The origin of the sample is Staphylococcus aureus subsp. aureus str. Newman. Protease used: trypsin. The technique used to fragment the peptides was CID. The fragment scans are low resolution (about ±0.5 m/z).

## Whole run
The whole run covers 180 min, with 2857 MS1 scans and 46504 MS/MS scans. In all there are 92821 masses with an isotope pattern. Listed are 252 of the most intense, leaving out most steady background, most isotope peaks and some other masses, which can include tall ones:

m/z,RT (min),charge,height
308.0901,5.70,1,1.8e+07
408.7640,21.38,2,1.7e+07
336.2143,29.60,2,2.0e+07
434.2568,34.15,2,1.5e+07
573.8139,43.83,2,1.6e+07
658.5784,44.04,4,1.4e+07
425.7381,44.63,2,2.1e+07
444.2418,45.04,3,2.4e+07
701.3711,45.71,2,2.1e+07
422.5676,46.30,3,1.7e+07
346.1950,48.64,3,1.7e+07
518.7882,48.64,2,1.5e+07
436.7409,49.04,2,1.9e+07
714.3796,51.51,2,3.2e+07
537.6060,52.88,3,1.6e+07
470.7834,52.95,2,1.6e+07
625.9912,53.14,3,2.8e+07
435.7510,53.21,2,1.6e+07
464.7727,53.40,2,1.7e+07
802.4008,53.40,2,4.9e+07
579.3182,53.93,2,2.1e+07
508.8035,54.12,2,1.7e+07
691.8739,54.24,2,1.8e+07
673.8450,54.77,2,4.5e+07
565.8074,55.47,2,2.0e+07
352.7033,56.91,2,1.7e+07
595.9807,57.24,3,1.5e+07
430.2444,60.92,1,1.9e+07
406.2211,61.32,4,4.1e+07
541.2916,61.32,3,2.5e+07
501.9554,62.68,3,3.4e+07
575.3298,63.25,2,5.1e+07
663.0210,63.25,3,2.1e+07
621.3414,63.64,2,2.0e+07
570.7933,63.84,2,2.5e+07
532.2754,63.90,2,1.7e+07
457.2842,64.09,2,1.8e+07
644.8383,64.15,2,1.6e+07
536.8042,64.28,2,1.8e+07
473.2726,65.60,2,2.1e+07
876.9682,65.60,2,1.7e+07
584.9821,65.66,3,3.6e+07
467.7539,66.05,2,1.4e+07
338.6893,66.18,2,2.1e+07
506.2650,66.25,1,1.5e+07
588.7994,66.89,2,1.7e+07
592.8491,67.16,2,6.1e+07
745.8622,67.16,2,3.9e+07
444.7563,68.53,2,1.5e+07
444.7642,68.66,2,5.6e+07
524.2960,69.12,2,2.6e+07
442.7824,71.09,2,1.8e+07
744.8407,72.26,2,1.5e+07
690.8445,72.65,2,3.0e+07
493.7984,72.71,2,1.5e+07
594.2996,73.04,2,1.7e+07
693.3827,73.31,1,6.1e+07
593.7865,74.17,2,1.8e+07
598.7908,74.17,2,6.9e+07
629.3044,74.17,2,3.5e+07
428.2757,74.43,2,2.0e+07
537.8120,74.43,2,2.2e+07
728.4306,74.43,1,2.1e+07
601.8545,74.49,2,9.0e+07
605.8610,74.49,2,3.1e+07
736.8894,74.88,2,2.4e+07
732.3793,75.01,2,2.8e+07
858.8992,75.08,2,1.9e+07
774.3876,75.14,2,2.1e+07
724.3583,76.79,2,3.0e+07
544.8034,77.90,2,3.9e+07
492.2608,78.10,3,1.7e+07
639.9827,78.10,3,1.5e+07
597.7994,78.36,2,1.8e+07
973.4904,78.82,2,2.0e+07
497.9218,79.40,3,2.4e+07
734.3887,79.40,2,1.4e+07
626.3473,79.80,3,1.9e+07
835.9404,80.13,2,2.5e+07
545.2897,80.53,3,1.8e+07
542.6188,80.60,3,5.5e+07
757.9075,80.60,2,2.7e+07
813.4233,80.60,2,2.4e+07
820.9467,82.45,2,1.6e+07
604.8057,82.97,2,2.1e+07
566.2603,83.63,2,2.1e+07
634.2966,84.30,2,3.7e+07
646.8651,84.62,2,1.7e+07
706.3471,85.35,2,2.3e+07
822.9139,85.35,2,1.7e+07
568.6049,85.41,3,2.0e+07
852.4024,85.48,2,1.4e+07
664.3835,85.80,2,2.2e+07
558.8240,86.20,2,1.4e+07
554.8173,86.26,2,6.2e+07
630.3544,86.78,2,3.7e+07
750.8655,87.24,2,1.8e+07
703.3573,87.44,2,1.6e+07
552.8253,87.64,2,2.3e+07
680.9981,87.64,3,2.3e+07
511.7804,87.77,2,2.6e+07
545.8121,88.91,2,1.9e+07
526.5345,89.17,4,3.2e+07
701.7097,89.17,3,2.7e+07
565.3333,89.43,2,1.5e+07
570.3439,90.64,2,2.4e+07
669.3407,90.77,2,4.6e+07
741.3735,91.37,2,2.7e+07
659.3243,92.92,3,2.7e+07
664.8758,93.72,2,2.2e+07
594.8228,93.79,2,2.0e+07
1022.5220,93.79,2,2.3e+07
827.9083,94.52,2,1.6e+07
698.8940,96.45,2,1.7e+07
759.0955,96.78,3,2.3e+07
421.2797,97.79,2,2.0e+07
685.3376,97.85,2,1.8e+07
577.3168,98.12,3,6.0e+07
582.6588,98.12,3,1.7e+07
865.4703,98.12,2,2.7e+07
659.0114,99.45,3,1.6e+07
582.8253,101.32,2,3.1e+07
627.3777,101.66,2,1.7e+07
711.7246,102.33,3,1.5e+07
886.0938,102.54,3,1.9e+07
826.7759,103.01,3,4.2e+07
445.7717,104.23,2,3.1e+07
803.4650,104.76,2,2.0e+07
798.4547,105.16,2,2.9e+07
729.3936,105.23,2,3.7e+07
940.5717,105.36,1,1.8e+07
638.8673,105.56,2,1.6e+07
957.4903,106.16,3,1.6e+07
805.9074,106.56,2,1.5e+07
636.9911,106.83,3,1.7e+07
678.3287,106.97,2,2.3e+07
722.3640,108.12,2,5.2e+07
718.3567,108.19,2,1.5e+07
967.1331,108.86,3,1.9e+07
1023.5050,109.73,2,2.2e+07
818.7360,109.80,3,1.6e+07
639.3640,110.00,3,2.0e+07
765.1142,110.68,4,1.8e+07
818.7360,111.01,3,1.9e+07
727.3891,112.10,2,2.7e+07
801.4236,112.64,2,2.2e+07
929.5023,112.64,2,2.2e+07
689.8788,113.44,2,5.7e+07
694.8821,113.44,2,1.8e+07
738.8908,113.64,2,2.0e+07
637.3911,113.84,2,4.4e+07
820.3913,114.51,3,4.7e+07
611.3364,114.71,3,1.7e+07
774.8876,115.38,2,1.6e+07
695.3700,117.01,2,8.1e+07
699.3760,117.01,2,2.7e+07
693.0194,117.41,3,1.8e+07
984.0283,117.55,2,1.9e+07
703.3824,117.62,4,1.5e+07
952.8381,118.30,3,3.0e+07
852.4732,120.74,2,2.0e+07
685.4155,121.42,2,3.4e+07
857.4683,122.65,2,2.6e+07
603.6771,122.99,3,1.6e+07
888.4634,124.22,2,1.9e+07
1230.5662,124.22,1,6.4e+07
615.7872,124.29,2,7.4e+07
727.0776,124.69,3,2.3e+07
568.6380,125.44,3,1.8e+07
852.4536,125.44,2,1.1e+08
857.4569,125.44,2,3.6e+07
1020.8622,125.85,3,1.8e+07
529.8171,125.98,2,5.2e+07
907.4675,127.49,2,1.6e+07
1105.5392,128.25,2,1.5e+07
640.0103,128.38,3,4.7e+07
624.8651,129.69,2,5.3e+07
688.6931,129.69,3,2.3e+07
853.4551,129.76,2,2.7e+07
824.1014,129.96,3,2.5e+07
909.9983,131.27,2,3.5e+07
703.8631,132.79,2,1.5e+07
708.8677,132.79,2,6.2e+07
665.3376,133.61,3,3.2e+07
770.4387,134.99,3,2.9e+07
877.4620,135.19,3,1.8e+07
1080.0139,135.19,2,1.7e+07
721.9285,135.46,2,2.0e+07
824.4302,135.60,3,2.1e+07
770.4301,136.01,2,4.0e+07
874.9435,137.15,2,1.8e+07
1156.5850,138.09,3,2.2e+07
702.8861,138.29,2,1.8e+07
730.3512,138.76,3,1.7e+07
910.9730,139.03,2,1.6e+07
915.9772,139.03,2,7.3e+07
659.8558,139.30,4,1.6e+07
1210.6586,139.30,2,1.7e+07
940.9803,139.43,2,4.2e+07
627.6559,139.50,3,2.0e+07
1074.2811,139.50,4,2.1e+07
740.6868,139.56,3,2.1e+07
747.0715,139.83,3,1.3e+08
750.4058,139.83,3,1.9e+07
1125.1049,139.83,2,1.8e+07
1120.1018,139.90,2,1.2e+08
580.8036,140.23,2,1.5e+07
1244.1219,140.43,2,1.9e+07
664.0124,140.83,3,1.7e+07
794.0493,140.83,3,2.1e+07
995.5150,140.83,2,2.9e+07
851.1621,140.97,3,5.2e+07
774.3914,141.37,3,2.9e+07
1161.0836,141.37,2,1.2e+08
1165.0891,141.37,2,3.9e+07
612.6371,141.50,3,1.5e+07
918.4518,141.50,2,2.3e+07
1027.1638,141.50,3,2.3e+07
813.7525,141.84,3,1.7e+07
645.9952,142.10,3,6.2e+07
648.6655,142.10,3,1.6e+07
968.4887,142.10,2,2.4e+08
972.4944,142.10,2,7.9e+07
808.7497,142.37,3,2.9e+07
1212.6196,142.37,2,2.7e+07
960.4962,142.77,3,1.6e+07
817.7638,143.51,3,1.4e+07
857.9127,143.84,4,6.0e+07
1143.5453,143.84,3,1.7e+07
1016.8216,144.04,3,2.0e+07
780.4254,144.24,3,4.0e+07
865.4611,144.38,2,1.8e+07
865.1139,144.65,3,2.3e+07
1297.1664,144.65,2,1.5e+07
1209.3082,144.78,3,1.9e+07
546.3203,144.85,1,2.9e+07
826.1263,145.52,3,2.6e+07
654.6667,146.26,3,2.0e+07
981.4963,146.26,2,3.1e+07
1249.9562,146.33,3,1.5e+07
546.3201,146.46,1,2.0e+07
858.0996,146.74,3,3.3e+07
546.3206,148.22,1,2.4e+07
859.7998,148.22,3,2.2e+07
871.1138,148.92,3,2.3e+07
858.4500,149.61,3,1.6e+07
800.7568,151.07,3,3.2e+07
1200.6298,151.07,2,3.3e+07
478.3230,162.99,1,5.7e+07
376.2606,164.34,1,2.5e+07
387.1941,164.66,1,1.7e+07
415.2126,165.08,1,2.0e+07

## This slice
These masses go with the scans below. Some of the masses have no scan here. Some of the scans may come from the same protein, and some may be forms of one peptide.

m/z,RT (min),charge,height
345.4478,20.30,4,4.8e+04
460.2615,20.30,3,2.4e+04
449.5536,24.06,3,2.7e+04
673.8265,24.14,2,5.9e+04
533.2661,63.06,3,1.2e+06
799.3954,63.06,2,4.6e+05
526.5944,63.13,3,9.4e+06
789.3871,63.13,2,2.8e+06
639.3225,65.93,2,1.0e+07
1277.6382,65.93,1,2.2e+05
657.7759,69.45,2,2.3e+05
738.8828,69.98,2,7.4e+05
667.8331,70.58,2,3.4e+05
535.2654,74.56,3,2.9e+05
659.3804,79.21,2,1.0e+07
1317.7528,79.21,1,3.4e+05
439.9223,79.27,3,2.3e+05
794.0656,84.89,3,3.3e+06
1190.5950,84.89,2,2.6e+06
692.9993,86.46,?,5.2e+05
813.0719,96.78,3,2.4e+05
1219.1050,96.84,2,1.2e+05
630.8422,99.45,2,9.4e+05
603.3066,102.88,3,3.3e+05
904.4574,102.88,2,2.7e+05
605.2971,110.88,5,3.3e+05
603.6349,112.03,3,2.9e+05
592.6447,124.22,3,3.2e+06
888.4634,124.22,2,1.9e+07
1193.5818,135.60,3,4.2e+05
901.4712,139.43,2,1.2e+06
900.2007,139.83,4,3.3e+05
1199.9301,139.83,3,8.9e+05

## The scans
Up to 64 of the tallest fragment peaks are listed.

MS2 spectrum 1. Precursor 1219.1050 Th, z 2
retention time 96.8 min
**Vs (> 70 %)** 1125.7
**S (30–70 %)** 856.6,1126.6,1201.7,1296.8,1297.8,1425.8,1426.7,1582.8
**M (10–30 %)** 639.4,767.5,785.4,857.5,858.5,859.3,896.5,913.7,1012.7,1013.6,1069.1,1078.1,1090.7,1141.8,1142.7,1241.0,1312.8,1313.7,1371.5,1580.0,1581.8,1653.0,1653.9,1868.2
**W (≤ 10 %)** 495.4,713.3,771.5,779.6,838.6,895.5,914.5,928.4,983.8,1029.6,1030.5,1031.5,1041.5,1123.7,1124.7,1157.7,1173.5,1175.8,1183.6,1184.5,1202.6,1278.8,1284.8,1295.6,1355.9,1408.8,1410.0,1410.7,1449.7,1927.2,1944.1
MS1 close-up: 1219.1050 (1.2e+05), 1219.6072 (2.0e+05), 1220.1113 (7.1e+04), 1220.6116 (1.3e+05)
Marked peaks:
- y10, 1125.7
- y12, 1296.8
- y13, 1425.8
- y10 isotope, 1126.6
- b8, 856.6
- y12 isotope, 1297.8
- y13 isotope, 1426.7
- b10, 1012.7
- y15, 1581.8
- b9, 913.7
- b8 isotope, 857.5
- y7, 858.5
- y16 isotope, 1653.9
- y16, 1653.0
- b13, 1312.8
- b10 isotope, 1013.6
- b11, 1141.8
- b16, 1580.0
- y18, 1868.2
- y7 isotope, 859.3
- b6-H2O, 639.4
- b9-NH3, 896.5
- b11 isotope, 1142.7
- b7-H2O, 767.5
- a13, 1284.8
- b14, 1410.0
- y4, 495.4
- y12-H2O, 1278.8
- b11-H2O, 1123.7
- b9-H2O, 895.5
- b8-H2O, 838.6
- b15-NH3, 1449.7
- y6, 771.5
- b9 isotope, 914.5
- y13-NH3, 1408.8
Top candidate: (cam)-IINATSQAGVEGNPGLSLYC(cam)STK - 0.60
From: Diacetyl reductase [(S)-acetoin forming] (butA, P66775), if the peptide is right

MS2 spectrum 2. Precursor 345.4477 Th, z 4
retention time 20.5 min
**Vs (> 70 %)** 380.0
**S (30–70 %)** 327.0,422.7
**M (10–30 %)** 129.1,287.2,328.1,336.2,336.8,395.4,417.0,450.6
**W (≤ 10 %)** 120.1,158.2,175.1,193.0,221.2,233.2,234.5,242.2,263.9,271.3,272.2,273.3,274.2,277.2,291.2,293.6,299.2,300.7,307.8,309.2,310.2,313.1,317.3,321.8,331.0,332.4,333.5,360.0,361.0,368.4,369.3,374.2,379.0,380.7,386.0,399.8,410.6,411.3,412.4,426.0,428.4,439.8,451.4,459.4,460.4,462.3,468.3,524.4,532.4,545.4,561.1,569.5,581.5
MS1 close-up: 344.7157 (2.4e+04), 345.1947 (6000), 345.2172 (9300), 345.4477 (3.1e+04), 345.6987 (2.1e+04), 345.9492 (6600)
Marked peaks:
- y10+++, 380.0
- y11+++, 422.7
- y6++, 327.0
- y7++, 395.4
- y1, 175.1
- y4, 468.3
- y3, 411.3
- b4, 462.3
- y2, 274.2
- b2, 242.2
- y5, 581.5
- b3, 299.2
- y3 isotope, 412.4
Top candidate: LKGYQHAIGHVR - 0.99
From: Amidophosphoribosyltransferase (purF, P65831)

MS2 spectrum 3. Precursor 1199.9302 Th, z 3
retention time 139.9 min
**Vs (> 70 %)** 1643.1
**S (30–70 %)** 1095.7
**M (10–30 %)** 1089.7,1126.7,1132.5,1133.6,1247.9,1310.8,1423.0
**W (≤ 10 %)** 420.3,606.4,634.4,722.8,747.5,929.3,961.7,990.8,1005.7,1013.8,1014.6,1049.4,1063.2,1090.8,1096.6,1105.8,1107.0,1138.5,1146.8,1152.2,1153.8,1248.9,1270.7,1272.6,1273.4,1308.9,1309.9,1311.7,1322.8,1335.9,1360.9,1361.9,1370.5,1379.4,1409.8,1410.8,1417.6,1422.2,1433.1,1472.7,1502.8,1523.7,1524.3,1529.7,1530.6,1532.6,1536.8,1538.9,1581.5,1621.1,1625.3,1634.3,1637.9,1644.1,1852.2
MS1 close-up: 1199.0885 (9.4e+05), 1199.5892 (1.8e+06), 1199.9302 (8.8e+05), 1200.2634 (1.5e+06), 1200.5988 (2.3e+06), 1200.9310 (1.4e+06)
Marked peaks:
- y31+++, 1095.7
- y10, 1089.7
- a11, 1126.7
- y12, 1247.9
- y20++, 1049.4
- y24++, 1272.6
- y12 isotope, 1248.9
- y11, 1146.8
- y19++, 1013.8
- y10 isotope, 1090.8
- y9, 961.7
- y29++, 1529.7
- y7, 747.5
- y21++, 1105.8
- y6, 634.4
- b29++, 1532.6
- y15-H2O, 1621.1
- y4, 420.3
Top candidate: VSQPEDVSNVVSFLAGKDSDYITGQTIIVDGGMR - 0.90
From: Diacetyl reductase [(S)-acetoin forming] (butA, P66775)

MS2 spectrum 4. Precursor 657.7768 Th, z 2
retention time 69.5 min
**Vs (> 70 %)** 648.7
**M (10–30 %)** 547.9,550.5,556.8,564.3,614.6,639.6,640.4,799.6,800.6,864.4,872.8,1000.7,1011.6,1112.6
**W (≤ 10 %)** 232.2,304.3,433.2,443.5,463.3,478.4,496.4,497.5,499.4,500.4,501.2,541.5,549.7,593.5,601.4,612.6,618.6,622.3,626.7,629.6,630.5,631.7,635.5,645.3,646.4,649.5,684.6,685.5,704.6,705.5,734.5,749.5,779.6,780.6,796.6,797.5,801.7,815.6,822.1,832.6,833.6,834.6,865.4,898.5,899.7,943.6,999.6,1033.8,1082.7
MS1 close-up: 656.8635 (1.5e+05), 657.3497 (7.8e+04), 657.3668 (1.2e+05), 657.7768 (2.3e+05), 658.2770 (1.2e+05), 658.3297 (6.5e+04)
Marked peaks:
- precursor-H2O++, 648.7
- y9++, 556.8
- y7 or b8-H2O, 864.4
- y9-H2O++, 547.9
- y9, 1112.6
- y8 or b9, 1011.6
- y4, 564.3
- y5, 635.5
- y6, 749.5
- b7-NH3, 734.5
Top candidate: AMTFDNAMEER - 0.99
From: Uncharacterized protein (NWMN_1941, A0A0H3K9I0)

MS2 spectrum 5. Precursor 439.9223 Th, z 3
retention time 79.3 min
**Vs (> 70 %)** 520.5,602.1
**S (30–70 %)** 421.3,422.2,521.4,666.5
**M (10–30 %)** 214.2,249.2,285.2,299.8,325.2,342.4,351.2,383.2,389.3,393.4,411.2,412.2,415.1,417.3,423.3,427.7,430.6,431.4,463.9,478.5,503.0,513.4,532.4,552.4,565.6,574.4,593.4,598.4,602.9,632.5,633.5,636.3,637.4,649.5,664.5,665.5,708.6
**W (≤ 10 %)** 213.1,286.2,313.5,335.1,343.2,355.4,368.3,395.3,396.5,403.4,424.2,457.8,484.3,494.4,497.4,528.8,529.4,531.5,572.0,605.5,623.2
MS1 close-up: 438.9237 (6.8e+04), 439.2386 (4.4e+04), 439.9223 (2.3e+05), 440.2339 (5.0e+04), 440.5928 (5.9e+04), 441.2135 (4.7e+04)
Marked peaks:
- y12++, 574.4
- b7, 598.4
- b10++, 427.7
- y3, 351.2
- b4, 383.2
- y8++, 389.3
- b7++, 299.8
- y6, 649.5
- b5 or b11++, 484.3
- a4, 355.4
Top candidate: VALVTGGAQGIGFK - 0.99
From: Diacetyl reductase [(S)-acetoin forming] (butA, P66775)

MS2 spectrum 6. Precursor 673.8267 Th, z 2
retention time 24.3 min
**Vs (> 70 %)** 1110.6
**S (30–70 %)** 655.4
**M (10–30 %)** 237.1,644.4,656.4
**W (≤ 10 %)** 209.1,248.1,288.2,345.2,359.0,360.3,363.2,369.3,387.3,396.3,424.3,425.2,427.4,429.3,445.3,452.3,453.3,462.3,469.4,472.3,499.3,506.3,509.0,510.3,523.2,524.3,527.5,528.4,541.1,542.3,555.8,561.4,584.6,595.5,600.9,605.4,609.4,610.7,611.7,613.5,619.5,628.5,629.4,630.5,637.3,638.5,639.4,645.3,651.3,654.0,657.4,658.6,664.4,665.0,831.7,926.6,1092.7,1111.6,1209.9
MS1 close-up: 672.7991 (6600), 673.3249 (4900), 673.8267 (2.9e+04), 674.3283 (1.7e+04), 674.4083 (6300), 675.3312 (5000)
Marked peaks:
- y10, 1110.6
- b6, 655.4
- b6 isotope, 656.4
- b2, 237.1
- y10 isotope, 1111.6
- y10++, 555.8
- a2, 209.1
- b6-H2O, 637.3
- y11++, 605.4
- precursor-H2O++, 665.0
Top candidate: HVPSSFNSQSTR - 0.90
From: Uncharacterized protein (NWMN_1941, A0A0H3K9I0)

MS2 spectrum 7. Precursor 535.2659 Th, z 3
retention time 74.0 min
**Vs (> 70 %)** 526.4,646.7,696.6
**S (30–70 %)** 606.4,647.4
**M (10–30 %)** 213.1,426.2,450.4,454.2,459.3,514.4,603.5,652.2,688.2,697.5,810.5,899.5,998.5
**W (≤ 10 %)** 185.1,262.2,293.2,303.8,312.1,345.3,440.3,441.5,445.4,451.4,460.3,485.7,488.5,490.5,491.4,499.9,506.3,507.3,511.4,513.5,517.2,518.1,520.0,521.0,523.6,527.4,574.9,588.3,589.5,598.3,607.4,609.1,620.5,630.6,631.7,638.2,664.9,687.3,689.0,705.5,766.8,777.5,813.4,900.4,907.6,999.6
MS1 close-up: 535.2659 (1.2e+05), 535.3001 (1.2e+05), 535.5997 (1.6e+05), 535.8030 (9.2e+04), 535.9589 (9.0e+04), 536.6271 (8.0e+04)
Marked peaks:
- y12++, 696.6
- y11++, 646.7
- y5, 606.4
- b8++, 450.4
- y4, 459.3
- b2, 213.1
- b8, 899.5
- y10++, 603.5
- b9, 998.5
- b9++, 499.9
- y5 isotope, 607.4
- b11++, 630.6
- a2, 185.1
- y3, 345.3
- b3, 312.1
- y6, 705.5
- b9 isotope, 999.6
- b8 isotope, 900.4
- y5++, 303.8
- y4 isotope, 460.3
- y5-H2O, 588.3
Top candidate: (+26)-ADVSNRDDVFNAVR - 0.65
From: Diacetyl reductase [(S)-acetoin forming] (butA, P66775), if the peptide is right

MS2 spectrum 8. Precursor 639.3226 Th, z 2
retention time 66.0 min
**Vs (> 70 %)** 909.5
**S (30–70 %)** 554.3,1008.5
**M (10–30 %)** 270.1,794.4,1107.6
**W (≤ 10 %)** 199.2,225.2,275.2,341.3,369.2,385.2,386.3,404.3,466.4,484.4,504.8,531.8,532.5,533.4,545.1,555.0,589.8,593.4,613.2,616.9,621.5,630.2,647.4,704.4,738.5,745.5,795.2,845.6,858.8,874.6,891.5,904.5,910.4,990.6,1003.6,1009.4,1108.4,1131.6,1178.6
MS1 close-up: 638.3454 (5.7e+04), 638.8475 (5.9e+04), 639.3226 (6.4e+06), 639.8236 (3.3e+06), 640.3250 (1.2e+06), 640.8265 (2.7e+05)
Marked peaks:
- y8, 909.5
- y9, 1008.5
- y10++, 554.3
- y7, 794.4
- y10, 1107.6
- b3, 270.1
- y6, 647.4
- b5, 484.4
- b4, 369.2
- a4, 341.3
- y11++, 589.8
- y5, 533.4
- y4, 404.3
- b11, 1131.6
- b8, 874.6
- b5-H2O, 466.4
- b7, 745.5
- y9 isotope, 1009.4
- y8 isotope, 910.4
- b9, 1003.6
- y3, 275.2
Top candidate: VAVVDFNEEGAK - 0.99
From: Diacetyl reductase [(S)-acetoin forming] (butA, P66775)

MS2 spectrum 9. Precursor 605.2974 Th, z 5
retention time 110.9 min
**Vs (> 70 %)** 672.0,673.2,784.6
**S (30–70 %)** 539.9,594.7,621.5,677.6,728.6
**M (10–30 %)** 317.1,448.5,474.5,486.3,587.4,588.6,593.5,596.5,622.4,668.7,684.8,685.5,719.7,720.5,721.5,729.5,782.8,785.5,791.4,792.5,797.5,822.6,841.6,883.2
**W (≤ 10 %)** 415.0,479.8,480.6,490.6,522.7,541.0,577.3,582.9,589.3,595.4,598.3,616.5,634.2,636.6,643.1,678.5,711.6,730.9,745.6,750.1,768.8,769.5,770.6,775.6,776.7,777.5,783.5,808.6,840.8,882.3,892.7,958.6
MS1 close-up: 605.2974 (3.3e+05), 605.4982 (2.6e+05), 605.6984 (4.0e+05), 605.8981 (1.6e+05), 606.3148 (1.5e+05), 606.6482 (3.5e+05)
Marked peaks:
- y11++, 672.0
- b14++, 784.6
- y10++, 621.5
- y12++, 728.6
- y9++, 539.9
- b13++, 720.5
- y8++, 474.5
- b12++, 684.8
- b3, 317.1
- b14-H2O++, 775.6
- b6, 634.2
- b15++, 840.8
- y6, 777.5
Top candidate: C(cam)GVFGIWNHPEAAQLTYMGLHSLQHR - 0.90
From: Amidophosphoribosyltransferase (purF, P65831)

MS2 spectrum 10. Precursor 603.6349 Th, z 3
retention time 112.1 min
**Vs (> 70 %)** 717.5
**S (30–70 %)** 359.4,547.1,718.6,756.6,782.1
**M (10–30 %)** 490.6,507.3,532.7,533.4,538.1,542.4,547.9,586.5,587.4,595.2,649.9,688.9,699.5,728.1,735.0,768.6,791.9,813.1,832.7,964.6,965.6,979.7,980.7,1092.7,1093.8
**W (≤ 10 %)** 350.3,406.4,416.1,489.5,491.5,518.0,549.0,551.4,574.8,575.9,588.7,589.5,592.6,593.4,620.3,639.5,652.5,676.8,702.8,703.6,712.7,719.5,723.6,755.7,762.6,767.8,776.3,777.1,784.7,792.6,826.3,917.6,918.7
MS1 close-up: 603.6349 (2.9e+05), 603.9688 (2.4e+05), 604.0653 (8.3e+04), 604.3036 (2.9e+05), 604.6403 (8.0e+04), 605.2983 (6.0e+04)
Marked peaks:
- y7, 717.5
- b8++, 547.1
- y7++, 359.4
- y7 isotope, 718.6
- b7++, 490.6
- b7, 979.7
- b8, 1092.7
- b9-H2O++, 586.5
- b8-H2O++, 538.1
- y5, 507.3
- y4, 406.4
- y6, 620.3
- y5-H2O, 489.5
- y8++, 416.1
- y13++, 767.8
Top candidate: KFEWMEQLPLTSN(deam)GK - 0.65
From: D-alanine--D-alanyl carrier protein ligase (dltA, A6QFE3), if the peptide is right

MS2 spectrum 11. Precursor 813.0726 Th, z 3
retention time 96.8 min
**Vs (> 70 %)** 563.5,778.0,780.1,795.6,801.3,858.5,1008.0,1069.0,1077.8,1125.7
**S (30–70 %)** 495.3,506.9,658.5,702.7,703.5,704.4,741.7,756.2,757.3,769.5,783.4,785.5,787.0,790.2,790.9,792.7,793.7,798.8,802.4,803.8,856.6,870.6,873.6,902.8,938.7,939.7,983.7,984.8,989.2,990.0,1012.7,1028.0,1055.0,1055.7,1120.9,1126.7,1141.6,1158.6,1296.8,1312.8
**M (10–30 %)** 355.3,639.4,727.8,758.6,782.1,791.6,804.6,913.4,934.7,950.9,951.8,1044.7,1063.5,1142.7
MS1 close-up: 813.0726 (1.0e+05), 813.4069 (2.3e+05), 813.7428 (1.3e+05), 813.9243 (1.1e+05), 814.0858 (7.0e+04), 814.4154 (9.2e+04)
Marked peaks:
- y10, 1125.7
- y7, 858.5
- y21++, 1077.8
- y5, 658.5
- b10, 1012.7
- b11, 1141.6
- b8, 856.6
- y4, 495.3
- b13, 1312.8
- y10 isotope, 1126.7
- b7, 785.5
- y12, 1296.8
- b6-H2O, 639.4
- y15++, 791.6
- y18++, 934.7
- b11 isotope, 1142.7
- b9, 913.4
Top candidate: (cam)-IINATSQAGVEGNPGLSLYC(cam)STK - 0.70
From: Diacetyl reductase [(S)-acetoin forming] (butA, P66775), if the peptide is right

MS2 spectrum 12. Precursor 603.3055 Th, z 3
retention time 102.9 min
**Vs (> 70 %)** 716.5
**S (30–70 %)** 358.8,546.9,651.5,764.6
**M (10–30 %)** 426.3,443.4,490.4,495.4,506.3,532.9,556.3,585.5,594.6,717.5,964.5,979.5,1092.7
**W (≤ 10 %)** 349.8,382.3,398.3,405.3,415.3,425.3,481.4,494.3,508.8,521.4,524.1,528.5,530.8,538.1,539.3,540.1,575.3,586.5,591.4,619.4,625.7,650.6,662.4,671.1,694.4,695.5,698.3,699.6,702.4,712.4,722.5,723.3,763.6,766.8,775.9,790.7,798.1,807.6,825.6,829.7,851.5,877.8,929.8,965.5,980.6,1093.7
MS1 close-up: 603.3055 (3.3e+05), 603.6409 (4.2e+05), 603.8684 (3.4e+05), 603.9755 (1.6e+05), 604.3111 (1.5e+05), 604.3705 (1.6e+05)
Marked peaks:
- y7, 716.5
- b8++, 546.9
- y7++, 358.8
- y7 isotope, 717.5
- b8, 1092.7
- b7, 979.5
- y5, 506.3
- b7++, 490.4
- b6++, 426.3
- y6, 619.4
- y8++, 415.3
- b8 isotope, 1093.7
- b7 isotope, 980.6
- b4, 591.4
- y8, 829.7
- b5, 722.5
- b6, 851.5
Top candidate: KFEWMEQLPLTSNGK - 0.99
From: D-alanine--D-alanyl carrier protein ligase (dltA, A6QFE3)

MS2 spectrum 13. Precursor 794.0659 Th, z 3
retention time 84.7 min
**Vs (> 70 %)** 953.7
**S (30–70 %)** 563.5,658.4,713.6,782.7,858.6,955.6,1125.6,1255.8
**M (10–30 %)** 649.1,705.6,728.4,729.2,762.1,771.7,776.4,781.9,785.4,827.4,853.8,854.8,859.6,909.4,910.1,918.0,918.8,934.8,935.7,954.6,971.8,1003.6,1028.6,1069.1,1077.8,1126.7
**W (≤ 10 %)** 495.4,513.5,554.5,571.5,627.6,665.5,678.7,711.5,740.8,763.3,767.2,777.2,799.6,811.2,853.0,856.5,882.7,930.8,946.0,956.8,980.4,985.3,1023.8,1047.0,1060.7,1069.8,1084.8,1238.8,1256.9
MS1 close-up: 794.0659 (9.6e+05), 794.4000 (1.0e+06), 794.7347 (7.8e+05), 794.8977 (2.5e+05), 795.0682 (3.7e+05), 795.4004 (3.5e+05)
Marked peaks:
- y10++, 563.5
- y7, 858.6
- y10, 1125.6
- y5, 658.4
- y15-H2O++, 782.7
- y13++, 713.6
- b13, 1255.8
- b10, 955.6
- y21++, 1077.8
- y18++ or b19-H2O++, 934.8
- b16++, 762.1
- y12++, 649.1
- y7 isotope, 859.6
- b7, 728.4
- y9, 1028.6
- b15++, 705.6
- y10 isotope, 1126.7
- y4, 495.4
- b13 isotope, 1256.9
- y19++, 985.3
- b20++, 1023.8
- b8, 799.6
- b13-NH3, 1238.8
- b12++, 571.5
- b7-NH3, 711.5
- b18-H2O++, 853.0
- b11, 1084.8
- b10 isotope, 956.8
- b5, 513.5
- b9, 856.5
Top candidate: IINATSQAGVEGNPGLSLYC(cam)STK - 0.99
From: Diacetyl reductase [(S)-acetoin forming] (butA, P66775)

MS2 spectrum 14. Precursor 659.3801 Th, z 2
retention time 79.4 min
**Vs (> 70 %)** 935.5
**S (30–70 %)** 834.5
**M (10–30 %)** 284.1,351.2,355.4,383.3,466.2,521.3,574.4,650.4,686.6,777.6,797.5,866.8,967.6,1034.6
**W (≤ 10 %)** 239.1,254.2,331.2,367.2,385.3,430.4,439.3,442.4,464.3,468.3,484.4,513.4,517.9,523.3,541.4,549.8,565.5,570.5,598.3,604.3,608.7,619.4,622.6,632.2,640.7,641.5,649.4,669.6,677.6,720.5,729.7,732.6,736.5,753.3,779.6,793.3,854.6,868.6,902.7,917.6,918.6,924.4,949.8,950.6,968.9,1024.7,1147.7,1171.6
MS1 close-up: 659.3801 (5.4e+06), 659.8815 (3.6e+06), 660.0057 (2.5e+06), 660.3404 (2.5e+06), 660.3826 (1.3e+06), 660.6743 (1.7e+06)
Same neutral mass as scan 5, at another charge and at about the same time. Shared peaks include that scan's b4, b7, y3, y6 and y12++.
Marked peaks:
- y10, 935.5
- y9, 834.5
- y8, 777.6
- y12++, 574.4
- b11, 967.6
- y11, 1034.6
- precursor-H2O++, 650.4
- y3, 351.2
- b3, 284.1
- b5-H2O, 466.2
- b4, 383.3
- b9, 797.5
- a4, 355.4
- y5, 521.3
- y12-H2O++, 565.5
- y6, 649.4
- y11++, 517.9
- b6, 541.4
- b13, 1171.6
- y7, 720.5
- a8, 641.5
- b5, 484.4
- y12, 1147.7
- y10++, 468.3
- b6-H2O, 523.3
- b10, 854.6
- b12, 1024.7
- y4, 464.3
- b7, 598.3
- y10-H2O, 917.6
Top candidate: VALVTGGAQGIGFK - 0.99
From: Diacetyl reductase [(S)-acetoin forming] (butA, P66775)

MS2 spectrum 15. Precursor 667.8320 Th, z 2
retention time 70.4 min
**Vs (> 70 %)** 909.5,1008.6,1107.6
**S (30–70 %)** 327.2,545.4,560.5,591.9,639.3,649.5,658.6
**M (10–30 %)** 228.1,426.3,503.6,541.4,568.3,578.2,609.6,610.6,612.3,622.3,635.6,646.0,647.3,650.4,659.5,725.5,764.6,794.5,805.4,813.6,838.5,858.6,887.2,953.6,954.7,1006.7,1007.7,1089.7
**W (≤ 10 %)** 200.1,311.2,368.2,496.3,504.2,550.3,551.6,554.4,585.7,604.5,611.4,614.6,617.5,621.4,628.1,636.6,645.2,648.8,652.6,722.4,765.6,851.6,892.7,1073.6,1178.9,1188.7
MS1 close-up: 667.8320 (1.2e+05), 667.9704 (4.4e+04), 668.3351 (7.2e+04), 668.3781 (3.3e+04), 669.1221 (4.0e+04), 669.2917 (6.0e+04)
Relative to scan 8, the neutral mass is about 57.02 Da heavier. Recurring here: that scan's y6, y7, y8, y9, y10 and y10++. Shifted by that mass: that scan's b3 to 327.2, b4 to 426.3, b5 to 541.4, b11 to 1188.7.
Marked peaks:
- y10, 1107.6
- y9, 1008.6
- y8, 909.5
- precursor-H2O++, 658.6
- y10-H2O++, 545.4
- b3, 327.2
- b2, 228.1
- y7, 794.5
- y6, 647.3
- b5, 541.4
- b4, 426.3
- a2 or y2-H2O, 200.1
- b11, 1188.7
- y10++, 554.4
Top candidate: (cam)-VAVVDFNEEGAK - 0.75
From: Diacetyl reductase [(S)-acetoin forming] (butA, P66775), if the peptide is right

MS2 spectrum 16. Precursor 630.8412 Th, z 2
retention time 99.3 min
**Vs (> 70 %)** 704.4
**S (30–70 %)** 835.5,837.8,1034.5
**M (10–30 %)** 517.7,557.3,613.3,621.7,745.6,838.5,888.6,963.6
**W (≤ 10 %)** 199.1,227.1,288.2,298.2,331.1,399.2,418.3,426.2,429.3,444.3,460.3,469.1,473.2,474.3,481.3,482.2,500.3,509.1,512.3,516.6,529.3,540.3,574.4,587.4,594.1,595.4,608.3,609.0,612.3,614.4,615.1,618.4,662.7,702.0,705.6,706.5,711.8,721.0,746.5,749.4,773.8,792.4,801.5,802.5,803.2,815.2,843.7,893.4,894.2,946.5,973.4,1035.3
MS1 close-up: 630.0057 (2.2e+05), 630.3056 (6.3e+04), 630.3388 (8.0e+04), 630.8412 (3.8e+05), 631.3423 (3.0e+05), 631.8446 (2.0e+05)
Marked peaks:
- y6, 704.4
- y9, 1034.5
- y7, 835.5
- b5, 557.3
- precursor-H2O++, 621.7
- y9++, 517.7
- y8, 963.6
- b9, 973.4
- y2, 288.2
- b5-NH3, 540.3
- b2, 227.1
- b4, 426.2
- b7, 801.5
- a2, 199.1
- b3, 298.2
- y4, 460.3
- y8-NH3, 946.5
Top candidate: LIAQMPFGDIR - 0.99
From: Uncharacterized protein (NWMN_1941, A0A0H3K9I0)

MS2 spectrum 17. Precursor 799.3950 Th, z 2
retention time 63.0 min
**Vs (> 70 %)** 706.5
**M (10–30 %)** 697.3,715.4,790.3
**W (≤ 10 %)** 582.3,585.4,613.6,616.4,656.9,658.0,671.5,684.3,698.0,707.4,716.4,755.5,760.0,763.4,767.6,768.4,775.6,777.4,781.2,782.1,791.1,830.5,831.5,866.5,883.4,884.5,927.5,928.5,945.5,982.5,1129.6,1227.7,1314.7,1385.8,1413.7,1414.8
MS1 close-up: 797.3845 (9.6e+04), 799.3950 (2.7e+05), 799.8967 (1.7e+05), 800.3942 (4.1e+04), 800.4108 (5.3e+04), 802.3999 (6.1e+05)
Marked peaks:
- y12++, 706.5
- y6, 715.4
- y12-H2O++ or y6-H2O, 697.3
- precursor-H2O++, 790.3
- b8, 883.4
- y7, 830.5
- b7, 768.4
- y8, 945.5
- y6 isotope, 716.4
- b13, 1413.7
- b8 isotope, 884.5
- y11++, 656.9
- b13 isotope, 1414.8
- y5, 616.4
- y7 isotope, 831.5
- b9, 982.5
- b10, 1129.6
Top candidate: ADVSNR(+10)DDVFNAVR(+10) - 0.99
From: Diacetyl reductase [(S)-acetoin forming] (butA, P66775)

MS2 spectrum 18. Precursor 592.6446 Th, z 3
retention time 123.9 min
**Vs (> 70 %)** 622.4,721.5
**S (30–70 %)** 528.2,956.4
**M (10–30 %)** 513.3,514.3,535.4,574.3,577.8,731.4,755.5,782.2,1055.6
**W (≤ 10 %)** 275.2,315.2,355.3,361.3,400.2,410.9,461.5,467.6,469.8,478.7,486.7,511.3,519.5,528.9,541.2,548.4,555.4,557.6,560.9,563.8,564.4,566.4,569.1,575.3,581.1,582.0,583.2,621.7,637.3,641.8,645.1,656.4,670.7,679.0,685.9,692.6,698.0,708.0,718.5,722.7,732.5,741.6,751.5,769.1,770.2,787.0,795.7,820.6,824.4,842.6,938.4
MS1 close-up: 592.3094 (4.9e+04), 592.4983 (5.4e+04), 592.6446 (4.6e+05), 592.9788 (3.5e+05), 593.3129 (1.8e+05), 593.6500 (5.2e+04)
Marked peaks:
- y7, 721.5
- y6, 622.4
- b10++, 528.2
- b9, 956.4
- y14++, 731.4
- b11++, 577.8
- b7, 755.5
- y5, 535.4
- b10, 1055.6
- a5, 513.3
- b14++, 751.5
- y8, 820.6
- b6, 656.4
- y7 isotope, 722.7
- y3, 275.2
- b8-H2O, 824.4
- b8, 842.6
- b3, 315.2
- y11++, 560.9
- y8++, 410.9
Top candidate: VSQPEDVSNVVSFLAGK - 0.99
From: Diacetyl reductase [(S)-acetoin forming] (butA, P66775)

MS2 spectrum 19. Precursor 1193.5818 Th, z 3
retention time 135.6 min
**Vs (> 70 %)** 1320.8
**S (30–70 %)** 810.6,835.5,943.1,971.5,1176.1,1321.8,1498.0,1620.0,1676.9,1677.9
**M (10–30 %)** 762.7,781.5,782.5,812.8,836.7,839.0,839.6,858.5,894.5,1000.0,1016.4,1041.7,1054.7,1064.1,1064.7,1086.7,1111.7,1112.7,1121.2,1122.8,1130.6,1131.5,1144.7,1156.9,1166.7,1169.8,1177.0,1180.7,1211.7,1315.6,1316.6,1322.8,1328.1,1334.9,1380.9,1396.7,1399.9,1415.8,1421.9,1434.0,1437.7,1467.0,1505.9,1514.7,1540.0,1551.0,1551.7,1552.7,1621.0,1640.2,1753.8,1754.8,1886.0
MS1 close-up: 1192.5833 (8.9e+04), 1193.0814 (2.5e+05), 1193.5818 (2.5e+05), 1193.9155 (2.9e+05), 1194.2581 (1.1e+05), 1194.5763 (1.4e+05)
Marked peaks:
- y11, 1320.8
- y11 isotope, 1321.8
- y15 isotope, 1677.9
- y15, 1676.9
- y14++, 810.6
- y14, 1620.0
- y14 isotope, 1621.0
- b12-NH3, 1316.6
- b29++, 1514.7
- y12, 1421.9
- y26++, 1437.7
- y6, 781.5
- y28++, 1540.0
- b13-NH3, 1415.8
- y7, 894.5
Top candidate: QTAAQFGDFHVMVNNAGLGPTTPIDTITEEQFK via the M+1 peak - 0.85
From: Diacetyl reductase [(S)-acetoin forming] (butA, P66775)

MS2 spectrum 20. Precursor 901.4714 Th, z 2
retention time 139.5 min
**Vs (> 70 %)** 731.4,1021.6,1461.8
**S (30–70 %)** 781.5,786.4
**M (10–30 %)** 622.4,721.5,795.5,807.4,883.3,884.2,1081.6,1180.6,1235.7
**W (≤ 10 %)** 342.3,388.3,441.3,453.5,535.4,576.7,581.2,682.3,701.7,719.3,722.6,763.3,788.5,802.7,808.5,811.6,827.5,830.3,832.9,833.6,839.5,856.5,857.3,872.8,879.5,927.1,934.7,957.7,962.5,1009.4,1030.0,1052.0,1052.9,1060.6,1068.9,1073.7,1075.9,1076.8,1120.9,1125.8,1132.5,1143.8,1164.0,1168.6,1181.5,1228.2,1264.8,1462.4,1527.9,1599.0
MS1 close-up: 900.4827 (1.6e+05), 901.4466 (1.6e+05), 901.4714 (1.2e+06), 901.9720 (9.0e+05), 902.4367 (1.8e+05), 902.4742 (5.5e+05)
Relative to scan 18, the neutral mass is about 26.02 Da heavier. The peaks in common include scan 18's y5, y6, y7 and y14++. Moved by the same mass: scan 18's b6 to 682.3, b7 to 781.5, b10 to 1081.6.
Marked peaks:
- y14, 1461.8
- y14++, 731.4
- y10, 1021.6
- y15-H2O++, 786.4
- b7, 781.5
- y6, 622.4
- b10, 1081.6
- y7, 721.5
- b11, 1180.6
- y12, 1235.7
- y15++, 795.5
- b15, 1599.0
- y9, 934.7
- b14, 1527.9
- y11, 1120.9
- y7 isotope, 722.6
- y5, 535.4
- b7-H2O, 763.3
- y8-H2O, 802.7
- b6, 682.3
- y4, 388.3
- b11 isotope, 1181.5
Top candidate: (+26)-VSQPEDVSNVVSFLAGK - 0.85
From: Diacetyl reductase [(S)-acetoin forming] (butA, P66775)

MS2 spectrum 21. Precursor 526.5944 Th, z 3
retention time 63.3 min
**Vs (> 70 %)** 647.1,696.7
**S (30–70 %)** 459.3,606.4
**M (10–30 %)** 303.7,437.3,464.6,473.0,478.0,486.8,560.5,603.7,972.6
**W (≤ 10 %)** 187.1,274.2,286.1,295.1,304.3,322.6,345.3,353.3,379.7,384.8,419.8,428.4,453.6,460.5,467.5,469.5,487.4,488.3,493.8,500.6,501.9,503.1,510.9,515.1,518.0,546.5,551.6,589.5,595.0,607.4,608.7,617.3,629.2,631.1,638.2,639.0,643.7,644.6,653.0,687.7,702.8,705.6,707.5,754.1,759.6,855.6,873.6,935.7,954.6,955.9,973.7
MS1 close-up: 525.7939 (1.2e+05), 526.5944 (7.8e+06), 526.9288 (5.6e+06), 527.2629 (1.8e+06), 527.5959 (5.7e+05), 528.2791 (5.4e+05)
Marked peaks:
- y11++, 647.1
- y12++, 696.7
- y5, 606.4
- y4, 459.3
- b9++, 486.8
- y12+++, 464.6
- b10++, 560.5
- y10++, 603.7
- b8++, 437.3
- b9, 972.6
- b9-H2O++, 478.0
- y5++, 303.7
- y12-H2O++ or y6-H2O, 687.7
- y13++, 754.1
- y3, 345.3
- y9++, 546.5
- y11-H2O++, 638.2
- b11++, 617.3
- b8, 873.6
- y5 isotope, 607.4
- b3, 286.1
- y6, 705.6
- b12++, 653.0
- b2, 187.1
- y4 isotope, 460.5
- y2, 274.2
- y6++, 353.3
- y8, 935.7
- y5-NH3, 589.5
- b9 isotope, 973.7
Top candidate: ADVSNRDDVFNAVR - 0.99
From: Diacetyl reductase [(S)-acetoin forming] (butA, P66775)

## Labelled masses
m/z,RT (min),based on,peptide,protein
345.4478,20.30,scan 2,LKGYQHAIGHVR,purF
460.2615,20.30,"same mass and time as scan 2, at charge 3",LKGYQHAIGHVR,purF
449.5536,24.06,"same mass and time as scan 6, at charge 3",HVPSSFNSQSTR,Uncharacterized protein (A0A0H3K9I0)
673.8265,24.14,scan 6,HVPSSFNSQSTR,Uncharacterized protein (A0A0H3K9I0)
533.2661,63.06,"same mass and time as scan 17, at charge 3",ADVSNR(+10)DDVFNAVR(+10),butA
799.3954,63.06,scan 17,ADVSNR(+10)DDVFNAVR(+10),butA
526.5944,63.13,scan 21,ADVSNRDDVFNAVR,butA
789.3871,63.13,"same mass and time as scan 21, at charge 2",ADVSNRDDVFNAVR,butA
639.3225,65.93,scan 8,VAVVDFNEEGAK,butA
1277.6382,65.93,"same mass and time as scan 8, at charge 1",VAVVDFNEEGAK,butA
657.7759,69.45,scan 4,AMTFDNAMEER,Uncharacterized protein (A0A0H3K9I0)
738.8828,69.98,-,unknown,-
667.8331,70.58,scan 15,(cam)-VAVVDFNEEGAK (uncertain),"butA, if the peptide is right"
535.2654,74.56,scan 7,(+26)-ADVSNRDDVFNAVR (uncertain),"butA, if the peptide is right"
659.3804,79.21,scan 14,VALVTGGAQGIGFK,butA
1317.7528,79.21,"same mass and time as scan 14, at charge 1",VALVTGGAQGIGFK,butA
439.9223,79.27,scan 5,VALVTGGAQGIGFK,butA
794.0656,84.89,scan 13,IINATSQAGVEGNPGLSLYC(cam)STK,butA
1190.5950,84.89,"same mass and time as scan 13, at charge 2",IINATSQAGVEGNPGLSLYC(cam)STK,butA
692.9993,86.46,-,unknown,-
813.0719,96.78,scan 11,(cam)-IINATSQAGVEGNPGLSLYC(cam)STK (uncertain),"butA, if the peptide is right"
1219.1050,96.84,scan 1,(cam)-IINATSQAGVEGNPGLSLYC(cam)STK (uncertain),"butA, if the peptide is right"
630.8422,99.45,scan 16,LIAQMPFGDIR,Uncharacterized protein (A0A0H3K9I0)
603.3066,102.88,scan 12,KFEWMEQLPLTSNGK,dltA
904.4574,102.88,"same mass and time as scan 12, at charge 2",KFEWMEQLPLTSNGK,dltA
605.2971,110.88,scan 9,C(cam)GVFGIWNHPEAAQLTYMGLHSLQHR,purF
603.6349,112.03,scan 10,KFEWMEQLPLTSN(deam)GK (uncertain),"dltA, if the peptide is right"
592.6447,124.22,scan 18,VSQPEDVSNVVSFLAGK,butA
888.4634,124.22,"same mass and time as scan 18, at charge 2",VSQPEDVSNVVSFLAGK,butA
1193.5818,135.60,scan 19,QTAAQFGDFHVMVNNAGLGPTTPIDTITEEQFK via the M+1 peak,butA
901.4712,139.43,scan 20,(+26)-VSQPEDVSNVVSFLAGK,butA
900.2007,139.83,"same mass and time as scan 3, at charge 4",VSQPEDVSNVVSFLAGKDSDYITGQTIIVDGGMR,butA
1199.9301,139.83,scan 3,VSQPEDVSNVVSFLAGKDSDYITGQTIIVDGGMR,butA

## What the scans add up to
- Scans 2 and 9: 2 peptides of Amidophosphoribosyltransferase (purF, P65831). These scans cover residues 11-36 and 72-83 of its 494 residues.
- Scans 3, 5, 8, 13, 14, 17, 18, 19, 20 and 21: 7 peptides of Diacetyl reductase [(S)-acetoin forming] (butA, P66775). These scans cover residues 6-19, 31-42, 60-106, 136-158 and 223-256 of its 258 residues. Scans 1, 7, 11 and 15 may belong here too.
- Scans 4, 6 and 16: 3 peptides of Uncharacterized protein (NWMN_1941, A0A0H3K9I0). These scans cover residues 10-20, 47-58 and 179-189 of its 208 residues.